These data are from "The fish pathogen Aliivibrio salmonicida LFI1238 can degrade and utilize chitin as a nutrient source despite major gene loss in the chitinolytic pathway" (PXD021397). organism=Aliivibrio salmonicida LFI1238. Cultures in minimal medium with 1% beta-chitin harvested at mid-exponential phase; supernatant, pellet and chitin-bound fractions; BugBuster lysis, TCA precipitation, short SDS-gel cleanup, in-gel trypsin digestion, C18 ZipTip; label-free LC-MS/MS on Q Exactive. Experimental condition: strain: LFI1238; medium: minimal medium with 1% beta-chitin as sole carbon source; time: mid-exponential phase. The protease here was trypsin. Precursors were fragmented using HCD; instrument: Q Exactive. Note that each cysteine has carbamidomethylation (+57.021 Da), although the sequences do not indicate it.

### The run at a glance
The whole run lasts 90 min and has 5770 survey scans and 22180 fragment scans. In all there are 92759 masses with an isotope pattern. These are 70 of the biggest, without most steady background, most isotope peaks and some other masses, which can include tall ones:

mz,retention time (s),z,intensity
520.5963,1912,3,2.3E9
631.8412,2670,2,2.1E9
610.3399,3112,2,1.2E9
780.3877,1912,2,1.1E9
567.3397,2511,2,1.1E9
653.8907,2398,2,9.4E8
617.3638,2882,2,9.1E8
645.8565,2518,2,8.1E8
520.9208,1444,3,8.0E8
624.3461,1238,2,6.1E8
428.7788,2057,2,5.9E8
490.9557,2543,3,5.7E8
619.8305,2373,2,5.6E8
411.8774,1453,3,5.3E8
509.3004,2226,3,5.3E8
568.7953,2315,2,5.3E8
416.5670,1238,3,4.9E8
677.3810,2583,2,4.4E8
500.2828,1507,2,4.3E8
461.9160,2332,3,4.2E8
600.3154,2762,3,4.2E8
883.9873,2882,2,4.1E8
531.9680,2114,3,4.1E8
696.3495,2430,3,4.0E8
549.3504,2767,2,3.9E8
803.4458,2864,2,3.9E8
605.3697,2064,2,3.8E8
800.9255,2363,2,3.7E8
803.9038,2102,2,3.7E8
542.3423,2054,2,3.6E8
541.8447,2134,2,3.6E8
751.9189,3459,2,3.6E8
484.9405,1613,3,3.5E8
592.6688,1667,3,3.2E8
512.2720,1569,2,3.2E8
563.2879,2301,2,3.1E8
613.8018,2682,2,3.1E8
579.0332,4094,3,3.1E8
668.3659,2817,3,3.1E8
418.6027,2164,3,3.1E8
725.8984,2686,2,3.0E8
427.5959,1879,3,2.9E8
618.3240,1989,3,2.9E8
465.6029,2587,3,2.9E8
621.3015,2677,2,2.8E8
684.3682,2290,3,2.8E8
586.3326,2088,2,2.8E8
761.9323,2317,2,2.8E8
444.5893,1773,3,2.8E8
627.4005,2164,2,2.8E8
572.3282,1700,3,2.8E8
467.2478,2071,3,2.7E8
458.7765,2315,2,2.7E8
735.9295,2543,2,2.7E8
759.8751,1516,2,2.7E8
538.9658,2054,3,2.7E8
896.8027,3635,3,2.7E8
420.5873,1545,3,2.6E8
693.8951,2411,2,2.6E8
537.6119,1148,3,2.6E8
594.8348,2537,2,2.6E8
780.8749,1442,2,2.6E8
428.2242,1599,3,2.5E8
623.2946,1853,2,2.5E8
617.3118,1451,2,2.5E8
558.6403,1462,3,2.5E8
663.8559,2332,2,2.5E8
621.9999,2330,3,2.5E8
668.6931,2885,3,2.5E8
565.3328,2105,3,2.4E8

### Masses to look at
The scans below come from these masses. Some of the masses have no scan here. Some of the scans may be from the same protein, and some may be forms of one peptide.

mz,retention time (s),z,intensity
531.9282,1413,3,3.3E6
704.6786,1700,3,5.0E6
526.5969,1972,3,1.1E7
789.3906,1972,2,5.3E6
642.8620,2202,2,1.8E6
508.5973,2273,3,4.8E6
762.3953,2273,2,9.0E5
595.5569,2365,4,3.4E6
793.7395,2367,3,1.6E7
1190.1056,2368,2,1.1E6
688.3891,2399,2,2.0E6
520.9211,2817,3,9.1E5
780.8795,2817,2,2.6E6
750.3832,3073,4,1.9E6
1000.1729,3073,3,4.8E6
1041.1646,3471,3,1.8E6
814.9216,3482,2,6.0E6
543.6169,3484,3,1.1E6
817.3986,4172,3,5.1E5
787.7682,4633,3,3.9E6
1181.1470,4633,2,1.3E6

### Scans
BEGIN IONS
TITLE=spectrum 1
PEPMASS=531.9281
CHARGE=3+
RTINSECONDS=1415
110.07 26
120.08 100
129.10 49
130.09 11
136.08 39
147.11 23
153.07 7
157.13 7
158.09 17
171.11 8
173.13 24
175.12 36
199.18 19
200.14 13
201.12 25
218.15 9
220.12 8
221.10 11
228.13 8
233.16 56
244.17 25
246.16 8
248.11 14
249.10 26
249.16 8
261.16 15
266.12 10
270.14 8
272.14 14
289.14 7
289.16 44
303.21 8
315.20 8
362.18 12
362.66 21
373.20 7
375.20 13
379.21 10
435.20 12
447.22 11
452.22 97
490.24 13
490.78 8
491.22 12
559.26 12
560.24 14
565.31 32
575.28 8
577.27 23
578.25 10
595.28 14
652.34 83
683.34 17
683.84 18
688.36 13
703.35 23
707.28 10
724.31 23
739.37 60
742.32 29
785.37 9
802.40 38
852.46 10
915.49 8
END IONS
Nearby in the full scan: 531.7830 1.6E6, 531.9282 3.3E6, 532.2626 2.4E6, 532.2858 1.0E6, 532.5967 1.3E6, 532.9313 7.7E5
Possible peptides:
#1 QHLESM[Oxidation]ISSLYGGR (99%)
Peak labels:
H immonium: 110.07
Y immonium: 136.08
y1-NH3: 158.09
IS-CO internal: 173.13
y1: 175.12
IS internal: 201.12
b2-H2O: 248.11
b2-NH3: 249.10
b2: 266.12
y3-NH3: 272.14
b5-H2O++: 289.14
y3: 289.16
b3-NH3: 362.18
b6-H2O++: 362.66
b3: 379.21
y4-NH3: 435.20
y4: 452.22
b4-H2O: 490.24
b4-NH3: 491.22
y5: 565.31
b5-H2O: 577.27
b5-NH3: 578.25
b5: 595.28
y6: 652.34
b6-H2O: 724.31
y7: 739.37
b6: 742.32
y8: 852.46
Probable co-eluting peptide: FLNLQNDAK [z=2] - y1 147.11, y2 218.15, b2 261.16, b3 375.20, y4 447.22, y5 575.28, y6 688.36, y7 802.40, y8 915.49

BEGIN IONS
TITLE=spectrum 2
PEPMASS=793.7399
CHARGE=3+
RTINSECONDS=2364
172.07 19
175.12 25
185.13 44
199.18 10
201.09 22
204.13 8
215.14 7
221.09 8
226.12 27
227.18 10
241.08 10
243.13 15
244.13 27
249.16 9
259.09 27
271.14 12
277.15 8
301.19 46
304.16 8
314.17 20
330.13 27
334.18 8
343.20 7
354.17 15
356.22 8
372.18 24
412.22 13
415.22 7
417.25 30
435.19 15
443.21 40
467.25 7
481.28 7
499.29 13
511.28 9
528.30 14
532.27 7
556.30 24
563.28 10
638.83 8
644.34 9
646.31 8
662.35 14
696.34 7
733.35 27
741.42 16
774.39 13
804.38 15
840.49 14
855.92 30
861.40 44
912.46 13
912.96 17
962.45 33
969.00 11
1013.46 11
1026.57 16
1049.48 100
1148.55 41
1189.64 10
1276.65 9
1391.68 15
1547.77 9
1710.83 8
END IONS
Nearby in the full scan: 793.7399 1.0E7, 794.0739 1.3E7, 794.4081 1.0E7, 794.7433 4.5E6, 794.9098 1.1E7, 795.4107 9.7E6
Possible peptides:
#1 LAEELIYGVDKVSTGASNDIER (99%)
Peak labels:
y1: 175.12
b2: 185.13
LI-CO internal: 199.18
AE internal: 201.09
EL-CO internal: 215.14
YG internal: 221.09
LI internal: 227.18
EE-H2O internal: 241.08
EL internal: 243.13
DK internal: 244.13
IY-CO internal: 249.16
EE internal: 259.09
IY internal: 277.15
y2: 304.16
b3: 314.17
AEE internal: 330.13
IYG internal: 334.18
VDK internal: 343.20
EEL-H2O internal: 354.17
ELI internal: 356.22
EEL internal: 372.18
a4: 415.22
y3: 417.25
YGVD internal: 435.19
b4: 443.21
a5: 528.30
y4: 532.27
b5: 556.30
y12++: 638.83
y5: 646.31
y13++: 696.34
y6: 733.35
y15++: 774.39
y7: 804.38
y16++: 855.92
y8: 861.40
y17++: 912.46
y17++ 13C: 912.96
y9: 962.45
y18++: 969.00
y10: 1049.48
y11: 1148.55
y12: 1276.65
y13: 1391.68
y15: 1547.77
y16: 1710.83

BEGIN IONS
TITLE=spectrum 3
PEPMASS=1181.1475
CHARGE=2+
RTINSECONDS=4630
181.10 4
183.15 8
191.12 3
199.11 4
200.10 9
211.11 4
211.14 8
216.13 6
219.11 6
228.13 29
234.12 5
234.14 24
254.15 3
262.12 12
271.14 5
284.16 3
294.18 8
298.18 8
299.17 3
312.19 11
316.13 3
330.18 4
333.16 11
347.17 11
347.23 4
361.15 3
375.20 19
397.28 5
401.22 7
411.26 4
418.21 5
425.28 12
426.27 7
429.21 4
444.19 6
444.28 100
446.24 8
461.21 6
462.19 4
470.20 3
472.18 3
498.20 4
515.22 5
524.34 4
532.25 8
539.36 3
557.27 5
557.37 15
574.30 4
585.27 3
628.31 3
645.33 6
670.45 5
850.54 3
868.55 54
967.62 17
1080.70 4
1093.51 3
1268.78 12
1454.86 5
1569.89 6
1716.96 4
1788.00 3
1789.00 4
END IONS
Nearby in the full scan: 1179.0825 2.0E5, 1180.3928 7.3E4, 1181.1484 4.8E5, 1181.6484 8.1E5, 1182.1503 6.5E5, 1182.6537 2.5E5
Possible peptides:
#1 INFAQAFDWSTIVPTLLPLSK (99%)
Peak labels:
PT-H2O internal: 181.10
LP-CO internal: 183.15
FA-CO internal: 191.12
PT internal: 199.11
AQ internal: 200.10
b2-NH3: 211.11
LP internal: 211.14
y2-H2O: 216.13
FA internal: 219.11
b2: 228.13
NF-CO internal: 234.12
y2: 234.14
NF internal: 262.12
AQA internal: 271.14
PTL-H2O internal: 294.18
VPT internal: 298.18
PTL internal: 312.19
NFA internal: 333.16
FAQ internal: 347.17
y3: 347.23
b3: 375.20
TIVP internal: 411.26
FAQA internal: 418.21
PTLL internal: 425.28
y4-H2O: 426.27
b4-NH3: 429.21
y4: 444.28
b4: 446.24
NFAQ internal: 461.21
QAFD internal: 462.19
y5-H2O: 539.36
b5-NH3: 557.27
y5: 557.37
b5: 574.30
b6-NH3: 628.31
b6: 645.33
y6: 670.45
y8-H2O: 850.54
y8: 868.55
y9: 967.62
y10: 1080.70
b9: 1093.51
y12: 1268.78
y13: 1454.86
y14: 1569.89
y15: 1716.96
y16: 1788.00
y16 13C: 1789.00

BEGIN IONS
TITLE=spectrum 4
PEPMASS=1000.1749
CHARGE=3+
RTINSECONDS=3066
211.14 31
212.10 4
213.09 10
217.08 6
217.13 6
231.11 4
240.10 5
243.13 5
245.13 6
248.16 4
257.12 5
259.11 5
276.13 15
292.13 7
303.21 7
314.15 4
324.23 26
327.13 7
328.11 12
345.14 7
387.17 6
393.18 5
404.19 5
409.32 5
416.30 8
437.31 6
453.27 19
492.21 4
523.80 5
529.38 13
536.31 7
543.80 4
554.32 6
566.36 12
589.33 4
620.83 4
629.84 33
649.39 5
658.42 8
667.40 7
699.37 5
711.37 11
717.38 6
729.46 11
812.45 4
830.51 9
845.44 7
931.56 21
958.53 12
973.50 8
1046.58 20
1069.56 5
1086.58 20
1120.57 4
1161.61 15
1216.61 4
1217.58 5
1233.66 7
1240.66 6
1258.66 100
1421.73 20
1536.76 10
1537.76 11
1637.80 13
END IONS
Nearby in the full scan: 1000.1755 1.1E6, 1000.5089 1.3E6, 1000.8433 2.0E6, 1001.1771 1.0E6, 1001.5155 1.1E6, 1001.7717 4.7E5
Possible peptides:
#1 IPLLETYQQFQTDYPDDTTAELLKR (95%)
Peak labels:
b2: 211.14
PD internal: 213.09
TD internal: 217.08
LE internal: 243.13
QQ internal: 257.12
QF internal: 276.13
YQ internal: 292.13
y2: 303.21
b3: 324.23
QTD-H2O internal: 327.13
PDD internal: 328.11
QTD internal: 345.14
TYQ internal: 393.18
QQF internal: 404.19
a4: 409.32
y3: 416.30
b4: 437.31
PLLE internal: 453.27
FQTD internal: 492.21
y9++: 523.80
y4: 529.38
PLLET internal: 554.32
b5: 566.36
y11-H2O++: 620.83
y11++: 629.84
b6-H2O: 649.39
y5: 658.42
b6: 667.40
y12++: 711.37
PLLETY internal: 717.38
y6: 729.46
b7-H2O: 812.45
y7: 830.51
y8: 931.56
b8: 958.53
y9: 1046.58
b9-NH3: 1069.56
b9: 1086.58
y10: 1161.61
b10: 1233.66
y11-H2O: 1240.66
y11: 1258.66
y12: 1421.73
y13: 1536.76
y13 13C: 1537.76
y14: 1637.80

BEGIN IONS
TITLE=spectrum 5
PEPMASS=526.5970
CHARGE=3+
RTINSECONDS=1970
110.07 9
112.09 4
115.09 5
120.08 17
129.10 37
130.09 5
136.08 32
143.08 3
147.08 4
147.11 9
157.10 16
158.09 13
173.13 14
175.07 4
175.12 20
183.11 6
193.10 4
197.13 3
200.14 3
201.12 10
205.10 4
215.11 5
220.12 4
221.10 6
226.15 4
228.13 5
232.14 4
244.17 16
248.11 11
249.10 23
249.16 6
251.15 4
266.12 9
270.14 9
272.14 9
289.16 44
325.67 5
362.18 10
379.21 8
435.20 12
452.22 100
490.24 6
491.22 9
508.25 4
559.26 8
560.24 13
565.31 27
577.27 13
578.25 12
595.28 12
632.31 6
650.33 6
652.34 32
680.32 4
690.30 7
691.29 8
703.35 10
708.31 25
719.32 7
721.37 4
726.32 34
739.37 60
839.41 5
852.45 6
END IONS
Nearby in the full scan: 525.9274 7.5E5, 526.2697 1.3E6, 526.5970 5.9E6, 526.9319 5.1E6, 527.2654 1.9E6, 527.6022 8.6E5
Compared with scan 1, this peptide measures about 15.99 Da lighter. Recurring here: that scan's b5, y1, y3, y4, y5, y6, y7 and y8. Moved by the same mass: that scan's b6 to 726.32.
Possible peptides:
#1 QHLESMISSLYGGR (99%)
Peak labels:
H immonium: 110.07
R-NH3 immonium: 112.09
Y immonium: 136.08
SS-CO internal: 147.08
y1-NH3: 158.09
IS-CO internal: 173.13
SS internal: 175.07
y1: 175.12
IS-H2O internal: 183.11
IS internal: 201.12
y2-NH3: 215.11
y2: 232.14
b2-H2O: 248.11
b2-NH3: 249.10
HL internal: 251.15
b2: 266.12
y3-NH3: 272.14
y3: 289.16
b3-NH3: 362.18
b3: 379.21
y4-NH3: 435.20
y4: 452.22
b4-H2O: 490.24
b4-NH3: 491.22
b4: 508.25
y5: 565.31
b5-H2O: 577.27
b5-NH3: 578.25
b5: 595.28
y6: 652.34
b6-H2O: 708.31
y7-H2O: 721.37
b6: 726.32
y7: 739.37
b7: 839.41
y8: 852.45

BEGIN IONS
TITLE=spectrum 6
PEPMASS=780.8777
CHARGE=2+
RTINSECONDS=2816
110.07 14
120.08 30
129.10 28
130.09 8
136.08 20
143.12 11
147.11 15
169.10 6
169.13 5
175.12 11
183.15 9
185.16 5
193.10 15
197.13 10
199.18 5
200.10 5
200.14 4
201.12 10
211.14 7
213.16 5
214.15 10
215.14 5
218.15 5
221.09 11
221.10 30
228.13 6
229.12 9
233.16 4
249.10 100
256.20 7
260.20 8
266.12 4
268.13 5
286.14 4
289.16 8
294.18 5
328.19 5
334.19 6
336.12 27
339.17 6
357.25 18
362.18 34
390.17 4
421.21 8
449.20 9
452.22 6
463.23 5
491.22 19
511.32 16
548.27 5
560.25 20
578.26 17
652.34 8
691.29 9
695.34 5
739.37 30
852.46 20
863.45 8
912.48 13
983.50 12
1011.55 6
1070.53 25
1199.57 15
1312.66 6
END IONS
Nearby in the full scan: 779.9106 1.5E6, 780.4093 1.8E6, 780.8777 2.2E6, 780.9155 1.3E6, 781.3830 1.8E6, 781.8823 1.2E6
Against scan 5, the neutral mass is about 17.03 Da lighter. Recurring here: scan 5's y1, y3, y4, y6, y7 and y8. Shifted by that mass: that scan's b2 to 249.10, b3 to 362.18, b4 to 491.22, b5 to 578.26.
Possible peptides:
#1 [Gln->pyro-Glu]-QHLESMISSLYGGR (99%)
Peak labels:
H immonium: 110.07
Y immonium: 136.08
y1: 175.12
IS internal: 201.12
a2: 221.10
b2: 249.10
y3: 289.16
a3: 334.19
b3: 362.18
SLYG internal: 421.21
y4: 452.22
a4: 463.23
b4: 491.22
b5-H2O: 560.25
b5: 578.26
y6: 652.34
b6-H2O: 691.29
y7: 739.37
y8: 852.46
y9: 983.50
y10: 1070.53
y11: 1199.57
y12: 1312.66
Probable co-eluting peptide: GYDLVVPSTYFVAK [z=2] - y1 147.11, y2 218.15, b2 221.09, b3 336.12, b4 449.20, b5 548.27, y8 912.48, y9 1011.55

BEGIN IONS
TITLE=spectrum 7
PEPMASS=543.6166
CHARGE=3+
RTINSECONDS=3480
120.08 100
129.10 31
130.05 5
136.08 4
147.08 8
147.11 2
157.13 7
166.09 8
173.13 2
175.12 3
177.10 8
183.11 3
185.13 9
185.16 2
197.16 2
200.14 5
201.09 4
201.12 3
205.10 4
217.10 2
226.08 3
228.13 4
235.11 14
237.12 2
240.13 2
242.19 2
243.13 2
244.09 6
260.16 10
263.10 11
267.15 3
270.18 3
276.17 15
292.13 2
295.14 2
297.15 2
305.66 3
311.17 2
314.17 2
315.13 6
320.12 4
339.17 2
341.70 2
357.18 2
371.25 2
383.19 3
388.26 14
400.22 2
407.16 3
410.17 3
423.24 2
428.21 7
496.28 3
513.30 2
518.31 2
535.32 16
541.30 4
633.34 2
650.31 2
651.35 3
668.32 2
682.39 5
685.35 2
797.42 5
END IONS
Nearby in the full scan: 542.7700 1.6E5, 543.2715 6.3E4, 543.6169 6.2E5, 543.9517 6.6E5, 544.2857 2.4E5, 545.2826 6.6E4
Possible peptides:
#1 LAENLSGFDFFKLQ (99%)
Peak labels:
F immonium: 120.08
y1-NH3: 130.05
y1: 147.08
a2: 157.13
LS-CO internal: 173.13
GF-CO internal: 177.10
LS-H2O internal: 183.11
b2: 185.13
NL-CO internal: 200.14
AE internal: 201.09
LS internal: 201.12
GF internal: 205.10
EN-H2O internal: 226.08
NL internal: 228.13
FD-CO internal: 235.11
KL internal: 242.19
y2-NH3: 243.13
EN internal: 244.09
y2: 260.16
FD internal: 263.10
FF-CO internal: 267.15
FK internal: 276.17
SGF internal: 292.13
FF internal: 295.14
b3: 314.17
AEN internal: 315.13
GFD internal: 320.12
ENL-H2O internal: 339.17
y5++: 341.70
ENL internal: 357.18
y3: 388.26
a4: 400.22
SGFD internal: 407.16
FDF internal: 410.17
FFK internal: 423.24
b4: 428.21
a5: 513.30
y4: 535.32
b5: 541.30
b7-NH3: 668.32
y5: 682.39
b7: 685.35
y6: 797.42

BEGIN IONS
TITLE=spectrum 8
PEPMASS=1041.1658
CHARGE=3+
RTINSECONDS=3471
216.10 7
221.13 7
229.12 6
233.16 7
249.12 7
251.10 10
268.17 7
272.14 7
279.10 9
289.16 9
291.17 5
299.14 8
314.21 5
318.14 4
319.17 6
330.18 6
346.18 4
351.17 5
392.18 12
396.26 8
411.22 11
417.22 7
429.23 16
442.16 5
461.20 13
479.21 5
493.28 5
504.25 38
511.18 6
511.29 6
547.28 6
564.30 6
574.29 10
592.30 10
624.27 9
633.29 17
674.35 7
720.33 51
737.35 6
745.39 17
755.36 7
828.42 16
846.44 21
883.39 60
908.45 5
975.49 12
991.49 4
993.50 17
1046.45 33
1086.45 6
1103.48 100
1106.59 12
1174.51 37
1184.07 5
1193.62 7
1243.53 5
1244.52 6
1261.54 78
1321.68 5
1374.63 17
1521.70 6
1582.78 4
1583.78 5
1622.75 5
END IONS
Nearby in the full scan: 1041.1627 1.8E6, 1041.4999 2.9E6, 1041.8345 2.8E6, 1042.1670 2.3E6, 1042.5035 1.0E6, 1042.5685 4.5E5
Possible peptides:
#1 SIIDYYPGLKDYATFISAGYYSESQNR (99%)
Peak labels:
SQ internal: 216.10
TF-CO internal: 221.13
ID internal: 229.12
TF internal: 249.12
YS internal: 251.10
PGL internal: 268.17
y2-NH3: 272.14
DY internal: 279.10
y2: 289.16
b3: 314.21
YPG internal: 318.14
IDY internal: 392.18
PGLK internal: 396.26
b4-H2O: 411.22
y3: 417.22
b4: 429.23
DYY internal: 442.16
y4: 504.25
PGLKD internal: 511.29
a5: 564.30
b5-H2O: 574.29
b5: 592.30
y5: 633.29
PGLKDY internal: 674.35
y6: 720.33
b6-H2O: 737.35
b6: 755.36
y7: 883.39
y8: 1046.45
y9-NH3: 1086.45
y9: 1103.48
y10: 1174.51
y21++: 1184.07
y11-H2O: 1243.53
y11-NH3: 1244.52
y11: 1261.54
y12: 1374.63
y13: 1521.70
b14-H2O: 1582.78
b14-H2O 13C: 1583.78
y14: 1622.75

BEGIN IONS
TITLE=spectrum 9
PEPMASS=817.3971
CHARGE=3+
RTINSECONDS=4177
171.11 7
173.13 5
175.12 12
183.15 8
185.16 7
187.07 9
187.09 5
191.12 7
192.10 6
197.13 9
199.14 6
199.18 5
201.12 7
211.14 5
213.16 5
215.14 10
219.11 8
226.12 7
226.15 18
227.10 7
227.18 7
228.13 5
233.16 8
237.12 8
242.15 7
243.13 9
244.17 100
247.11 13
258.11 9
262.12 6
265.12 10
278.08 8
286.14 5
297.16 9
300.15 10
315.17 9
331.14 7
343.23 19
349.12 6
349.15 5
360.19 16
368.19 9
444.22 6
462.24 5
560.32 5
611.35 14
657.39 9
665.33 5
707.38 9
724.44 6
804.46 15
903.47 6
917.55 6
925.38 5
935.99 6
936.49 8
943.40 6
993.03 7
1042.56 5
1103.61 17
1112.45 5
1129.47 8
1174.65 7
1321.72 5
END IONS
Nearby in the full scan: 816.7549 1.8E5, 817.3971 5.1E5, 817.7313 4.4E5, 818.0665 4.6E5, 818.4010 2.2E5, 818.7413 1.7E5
Possible peptides:
#1 YTLYGNCAWFAGELFNSLVPK (99%)
Peak labels:
SL-CO internal: 173.13
LV-CO internal: 185.16
GE internal: 187.07
FA-CO internal: 191.12
VP internal: 197.13
SL internal: 201.12
LV internal: 213.16
TL internal: 215.14
FA internal: 219.11
y2-H2O: 226.15
a2: 237.12
EL internal: 243.13
y2: 244.17
b2-H2O: 247.11
AGE internal: 258.11
FN internal: 262.12
b2: 265.12
NSL-H2O internal: 297.16
GEL internal: 300.15
NSL internal: 315.17
FNS-H2O internal: 331.14
y3: 343.23
FNS internal: 349.15
b3-H2O: 360.19
LFNS internal: 462.24
y6: 657.39
y7: 804.46
y8: 917.55
b8-H2O: 925.38
b8: 943.40
y10: 1103.61
b9-NH3: 1112.45
b9: 1129.47
y11: 1174.65
y12: 1321.72

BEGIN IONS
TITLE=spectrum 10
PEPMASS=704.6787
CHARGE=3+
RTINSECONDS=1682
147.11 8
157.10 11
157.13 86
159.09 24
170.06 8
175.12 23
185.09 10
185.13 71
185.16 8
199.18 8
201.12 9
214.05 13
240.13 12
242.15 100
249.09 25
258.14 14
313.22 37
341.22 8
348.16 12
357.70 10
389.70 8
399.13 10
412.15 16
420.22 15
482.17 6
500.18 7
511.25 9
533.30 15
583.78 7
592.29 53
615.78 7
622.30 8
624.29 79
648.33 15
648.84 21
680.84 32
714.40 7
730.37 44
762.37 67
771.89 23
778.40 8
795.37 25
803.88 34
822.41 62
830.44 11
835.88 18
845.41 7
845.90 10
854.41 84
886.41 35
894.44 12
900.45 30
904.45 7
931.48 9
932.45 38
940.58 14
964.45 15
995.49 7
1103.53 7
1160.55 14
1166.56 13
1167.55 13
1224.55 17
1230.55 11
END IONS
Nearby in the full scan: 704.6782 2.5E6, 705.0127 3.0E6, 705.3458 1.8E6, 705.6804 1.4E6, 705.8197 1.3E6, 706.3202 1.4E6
Possible peptides:
#1 ALGVTM[Oxidation]YLPEQDRVSM[Oxidation]NR (99%)
Peak labels:
GV internal: 157.10
a2: 157.13
y1: 175.12
b2: 185.13
VT internal: 201.12
GVT-H2O internal: 240.13
b3: 242.15
TM[Oxidation] internal: 249.09
GVT internal: 258.14
a4: 313.22
b4: 341.22
VTM[Oxidation] internal: 348.16
y6-CH4SO++: 357.70
y6++: 389.70
TM[Oxidation]Y internal: 412.15
y8++: 511.25
y10-CH4SO++: 592.29
y10-NH3++: 615.78
y10++: 624.29
y11-CH4SO++: 648.84
y11++: 680.84
y6-CH4SO: 714.40
y12-CH4SO++: 730.37
y12++: 762.37
y6: 778.40
y13-CH4SO++: 803.88
y13++: 835.88
y14-CH4SO++: 854.41
y14++: 886.41
y16-CH4SO++: 932.45
y16++: 964.45
y10-NH3: 1230.55

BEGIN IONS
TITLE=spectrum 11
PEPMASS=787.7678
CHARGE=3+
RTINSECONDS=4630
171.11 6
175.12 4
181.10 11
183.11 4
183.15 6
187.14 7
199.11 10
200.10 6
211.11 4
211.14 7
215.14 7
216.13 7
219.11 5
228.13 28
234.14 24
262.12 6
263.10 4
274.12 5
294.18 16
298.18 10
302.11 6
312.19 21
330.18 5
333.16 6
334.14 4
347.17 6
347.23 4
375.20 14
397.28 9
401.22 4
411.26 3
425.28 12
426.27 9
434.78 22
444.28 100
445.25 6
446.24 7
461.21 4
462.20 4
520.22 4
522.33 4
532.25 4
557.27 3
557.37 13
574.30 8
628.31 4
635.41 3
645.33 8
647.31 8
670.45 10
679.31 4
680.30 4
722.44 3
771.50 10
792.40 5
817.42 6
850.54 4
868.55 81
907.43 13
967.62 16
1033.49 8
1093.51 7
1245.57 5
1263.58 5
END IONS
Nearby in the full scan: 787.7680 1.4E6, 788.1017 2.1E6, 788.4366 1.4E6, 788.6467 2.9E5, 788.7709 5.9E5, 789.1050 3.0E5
Same neutral mass as scan 3, at another charge and at about the same time. Shared peaks include that scan's b9, y2, y3, y4, y5, y6, y8 and y9.
Possible peptides:
#1 INFAQAFDWSTIVPTLLPLSK (99%)
Peak labels:
PT-CO internal: 171.11
PT-H2O internal: 181.10
LP-CO internal: 183.15
TI-CO internal: 187.14
PT internal: 199.11
AQ internal: 200.10
b2-NH3: 211.11
LP internal: 211.14
TI internal: 215.14
y2-H2O: 216.13
FA internal: 219.11
b2: 228.13
y2: 234.14
NF internal: 262.12
FD internal: 263.10
WS internal: 274.12
PTL-H2O internal: 294.18
VPT internal: 298.18
DW internal: 302.11
PTL internal: 312.19
NFA internal: 333.16
AFD internal: 334.14
FAQ internal: 347.17
y3: 347.23
b3: 375.20
TIVP internal: 411.26
PTLL internal: 425.28
y4-H2O: 426.27
y8++: 434.78
y4: 444.28
b4: 446.24
NFAQ internal: 461.21
QAFD internal: 462.20
AFDW internal: 520.22
PTLLP internal: 522.33
b5-NH3: 557.27
y5: 557.37
b5: 574.30
b6-NH3: 628.31
PTLLPL internal: 635.41
b6: 645.33
y6: 670.45
y7: 771.50
b7: 792.40
y8-H2O: 850.54
y8: 868.55
b8: 907.43
y9: 967.62
b9: 1093.51
b11-H2O: 1263.58
Probable co-eluting peptide: VTFLGAGSAGCGIAEAIIAQMVSEGISDAQAR [z=4] - y1 175.12, y4 445.25, y6 647.31, y8 817.42, y10 1033.49

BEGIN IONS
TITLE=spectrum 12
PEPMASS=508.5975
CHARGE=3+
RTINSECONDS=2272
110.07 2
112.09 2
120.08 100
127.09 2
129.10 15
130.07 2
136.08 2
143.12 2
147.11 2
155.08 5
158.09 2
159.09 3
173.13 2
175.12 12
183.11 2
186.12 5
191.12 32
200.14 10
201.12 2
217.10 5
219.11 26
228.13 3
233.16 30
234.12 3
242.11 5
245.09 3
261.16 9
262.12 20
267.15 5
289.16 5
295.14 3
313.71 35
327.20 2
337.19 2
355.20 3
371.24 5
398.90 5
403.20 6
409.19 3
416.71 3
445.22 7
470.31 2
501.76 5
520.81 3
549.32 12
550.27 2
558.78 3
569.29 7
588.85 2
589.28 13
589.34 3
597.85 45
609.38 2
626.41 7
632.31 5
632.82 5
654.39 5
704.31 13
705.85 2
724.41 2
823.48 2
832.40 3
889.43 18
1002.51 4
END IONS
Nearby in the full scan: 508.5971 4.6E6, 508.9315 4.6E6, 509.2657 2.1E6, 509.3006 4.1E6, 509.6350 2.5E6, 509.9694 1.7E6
Possible peptides:
#1 LFFNIGKDWNGGR (99%)
Peak labels:
R-NH3 immonium: 112.09
F immonium: 120.08
y1-NH3: 158.09
W immonium: 159.09
y1: 175.12
GK internal: 186.12
NI-CO internal: 200.14
NI internal: 228.13
a2: 233.16
FN-CO internal: 234.12
b2: 261.16
FN internal: 262.12
y3: 289.16
y5++: 295.14
y4: 403.20
FFN internal: 409.19
y7++: 416.71
y8++: 445.22
y9++: 501.76
y10-NH3++: 550.27
y10++: 558.78
y5: 589.28
y11++: 632.31
y11++ 13C: 632.82
y6: 704.31
y12++: 705.85
y7: 832.40
y8: 889.43
y9: 1002.51

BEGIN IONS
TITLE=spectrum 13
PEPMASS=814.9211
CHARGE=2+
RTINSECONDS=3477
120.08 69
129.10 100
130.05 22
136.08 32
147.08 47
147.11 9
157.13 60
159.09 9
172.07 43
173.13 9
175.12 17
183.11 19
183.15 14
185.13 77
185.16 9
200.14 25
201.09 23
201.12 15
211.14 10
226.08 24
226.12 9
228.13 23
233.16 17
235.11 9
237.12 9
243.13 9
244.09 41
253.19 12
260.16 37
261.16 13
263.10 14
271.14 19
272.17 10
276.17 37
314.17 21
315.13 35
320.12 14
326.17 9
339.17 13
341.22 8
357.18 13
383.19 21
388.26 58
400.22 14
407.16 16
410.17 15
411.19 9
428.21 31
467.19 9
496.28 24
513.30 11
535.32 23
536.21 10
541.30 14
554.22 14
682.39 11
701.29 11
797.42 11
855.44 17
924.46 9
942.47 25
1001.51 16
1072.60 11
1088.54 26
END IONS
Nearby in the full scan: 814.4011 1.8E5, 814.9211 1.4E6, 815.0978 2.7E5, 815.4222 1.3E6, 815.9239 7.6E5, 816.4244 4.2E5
The same neutral mass as scan 7, in a different charge state and at about the same time. Recurring here: scan 7's b4, b5, y1, y2, y3, y4, y5 and y6.
Possible peptides:
#1 LAENLSGFDFFKLQ (99%)
Peak labels:
F immonium: 120.08
y1-NH3: 130.05
y1: 147.08
a2: 157.13
b2: 185.13
y2-NH3: 243.13
y2: 260.16
b3: 314.17
AEN internal: 315.13
GFD internal: 320.12
ENL-H2O internal: 339.17
ENL internal: 357.18
y3: 388.26
a4: 400.22
SGFD internal: 407.16
FDF internal: 410.17
b4-NH3: 411.19
b4: 428.21
GFDF internal: 467.19
a5: 513.30
y4: 535.32
b5: 541.30
y5: 682.39
y6: 797.42
y8: 1001.51
y9: 1088.54

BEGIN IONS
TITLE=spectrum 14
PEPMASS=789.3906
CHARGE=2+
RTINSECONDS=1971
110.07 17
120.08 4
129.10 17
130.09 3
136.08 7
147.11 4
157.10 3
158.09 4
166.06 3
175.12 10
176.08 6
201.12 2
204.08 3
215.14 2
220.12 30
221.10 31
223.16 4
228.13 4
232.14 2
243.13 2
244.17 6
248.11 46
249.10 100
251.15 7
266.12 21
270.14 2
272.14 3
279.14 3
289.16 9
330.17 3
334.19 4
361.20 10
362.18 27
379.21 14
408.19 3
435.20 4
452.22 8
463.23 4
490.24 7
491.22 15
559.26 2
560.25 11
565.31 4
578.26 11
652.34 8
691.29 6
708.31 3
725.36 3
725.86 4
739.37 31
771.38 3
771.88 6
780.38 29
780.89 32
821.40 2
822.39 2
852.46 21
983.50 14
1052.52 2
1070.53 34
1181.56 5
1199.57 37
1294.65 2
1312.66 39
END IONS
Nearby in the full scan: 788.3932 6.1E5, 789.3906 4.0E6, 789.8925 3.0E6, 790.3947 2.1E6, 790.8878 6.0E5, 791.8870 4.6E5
The same neutral mass as scan 5, at another charge and at about the same time. The peaks in common include scan 5's y1, y2, y3, y4, y5, y6, y7 and y8.
Possible peptides:
#1 QHLESMISSLYGGR (99%)
Peak labels:
H immonium: 110.07
Y immonium: 136.08
y1-NH3: 158.09
y1: 175.12
IS internal: 201.12
LE-CO internal: 215.14
HL-CO internal: 223.16
y2: 232.14
LE internal: 243.13
b2-H2O: 248.11
b2-NH3: 249.10
HL internal: 251.15
b2: 266.12
y3-NH3: 272.14
y3: 289.16
LES internal: 330.17
b3-H2O: 361.20
b3-NH3: 362.18
b3: 379.21
y4-NH3: 435.20
y4: 452.22
b4-H2O: 490.24
b4-NH3: 491.22
y5: 565.31
b5-NH3: 578.26
y6: 652.34
b6-H2O: 708.31
y13++: 725.36
y13++ 13C: 725.86
y7: 739.37
parent-H2O++: 780.38
parent-H2O++ 13C: 780.89
b7-H2O: 821.40
b7-NH3: 822.39
y8: 852.46
y9: 983.50
y10-H2O: 1052.52
y10: 1070.53
y11-H2O: 1181.56
y11: 1199.57
y12-H2O: 1294.65
y12: 1312.66

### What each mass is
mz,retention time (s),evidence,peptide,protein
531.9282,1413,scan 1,QHLESM[Oxidation]ISSLYGGR,hflB
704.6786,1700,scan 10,ALGVTM[Oxidation]YLPEQDRVSM[Oxidation]NR,hflB
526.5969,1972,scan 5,QHLESMISSLYGGR,hflB
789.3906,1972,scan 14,QHLESMISSLYGGR,hflB
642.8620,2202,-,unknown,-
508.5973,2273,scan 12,LFFNIGKDWNGGR,Extracellular protein (B6EQM9)
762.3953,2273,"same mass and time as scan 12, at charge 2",LFFNIGKDWNGGR,Extracellular protein (B6EQM9)
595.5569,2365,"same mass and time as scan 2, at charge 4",LAEELIYGVDKVSTGASNDIER,hflB
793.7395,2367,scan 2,LAEELIYGVDKVSTGASNDIER,hflB
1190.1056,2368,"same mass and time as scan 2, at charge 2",LAEELIYGVDKVSTGASNDIER,hflB
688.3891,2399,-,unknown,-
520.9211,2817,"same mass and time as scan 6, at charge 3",[Gln->pyro-Glu]-QHLESMISSLYGGR,hflB
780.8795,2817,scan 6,[Gln->pyro-Glu]-QHLESMISSLYGGR,hflB
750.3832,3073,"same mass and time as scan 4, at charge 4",IPLLETYQQFQTDYPDDTTAELLKR,Extracellular protein (B6EQM9)
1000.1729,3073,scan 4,IPLLETYQQFQTDYPDDTTAELLKR,Extracellular protein (B6EQM9)
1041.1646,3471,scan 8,SIIDYYPGLKDYATFISAGYYSESQNR,Extracellular protein (B6EQM9)
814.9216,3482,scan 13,LAENLSGFDFFKLQ,Extracellular protein (B6EQM9)
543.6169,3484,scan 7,LAENLSGFDFFKLQ,Extracellular protein (B6EQM9)
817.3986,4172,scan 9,YTLYGNCAWFAGELFNSLVPK,Extracellular protein (B6EQM9)
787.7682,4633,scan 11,INFAQAFDWSTIVPTLLPLSK,Extracellular protein (B6EQM9)
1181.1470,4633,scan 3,INFAQAFDWSTIVPTLLPLSK,Extracellular protein (B6EQM9)

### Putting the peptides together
- Scans 1, 2, 5, 6, 10 and 14: 3 peptides of ATP-dependent zinc metalloprotease FtsH (hflB, B6END6). These scans cover residues 443-496 of its 660 residues.
- Scans 3, 4, 7, 8, 9, 11, 12 and 13: 6 peptides of Extracellular protein (VSAL_II0252, B6EQM9). These scans cover residues 56-80, 161-194, 198-218, 271-297 and 421-434 of its 434 residues.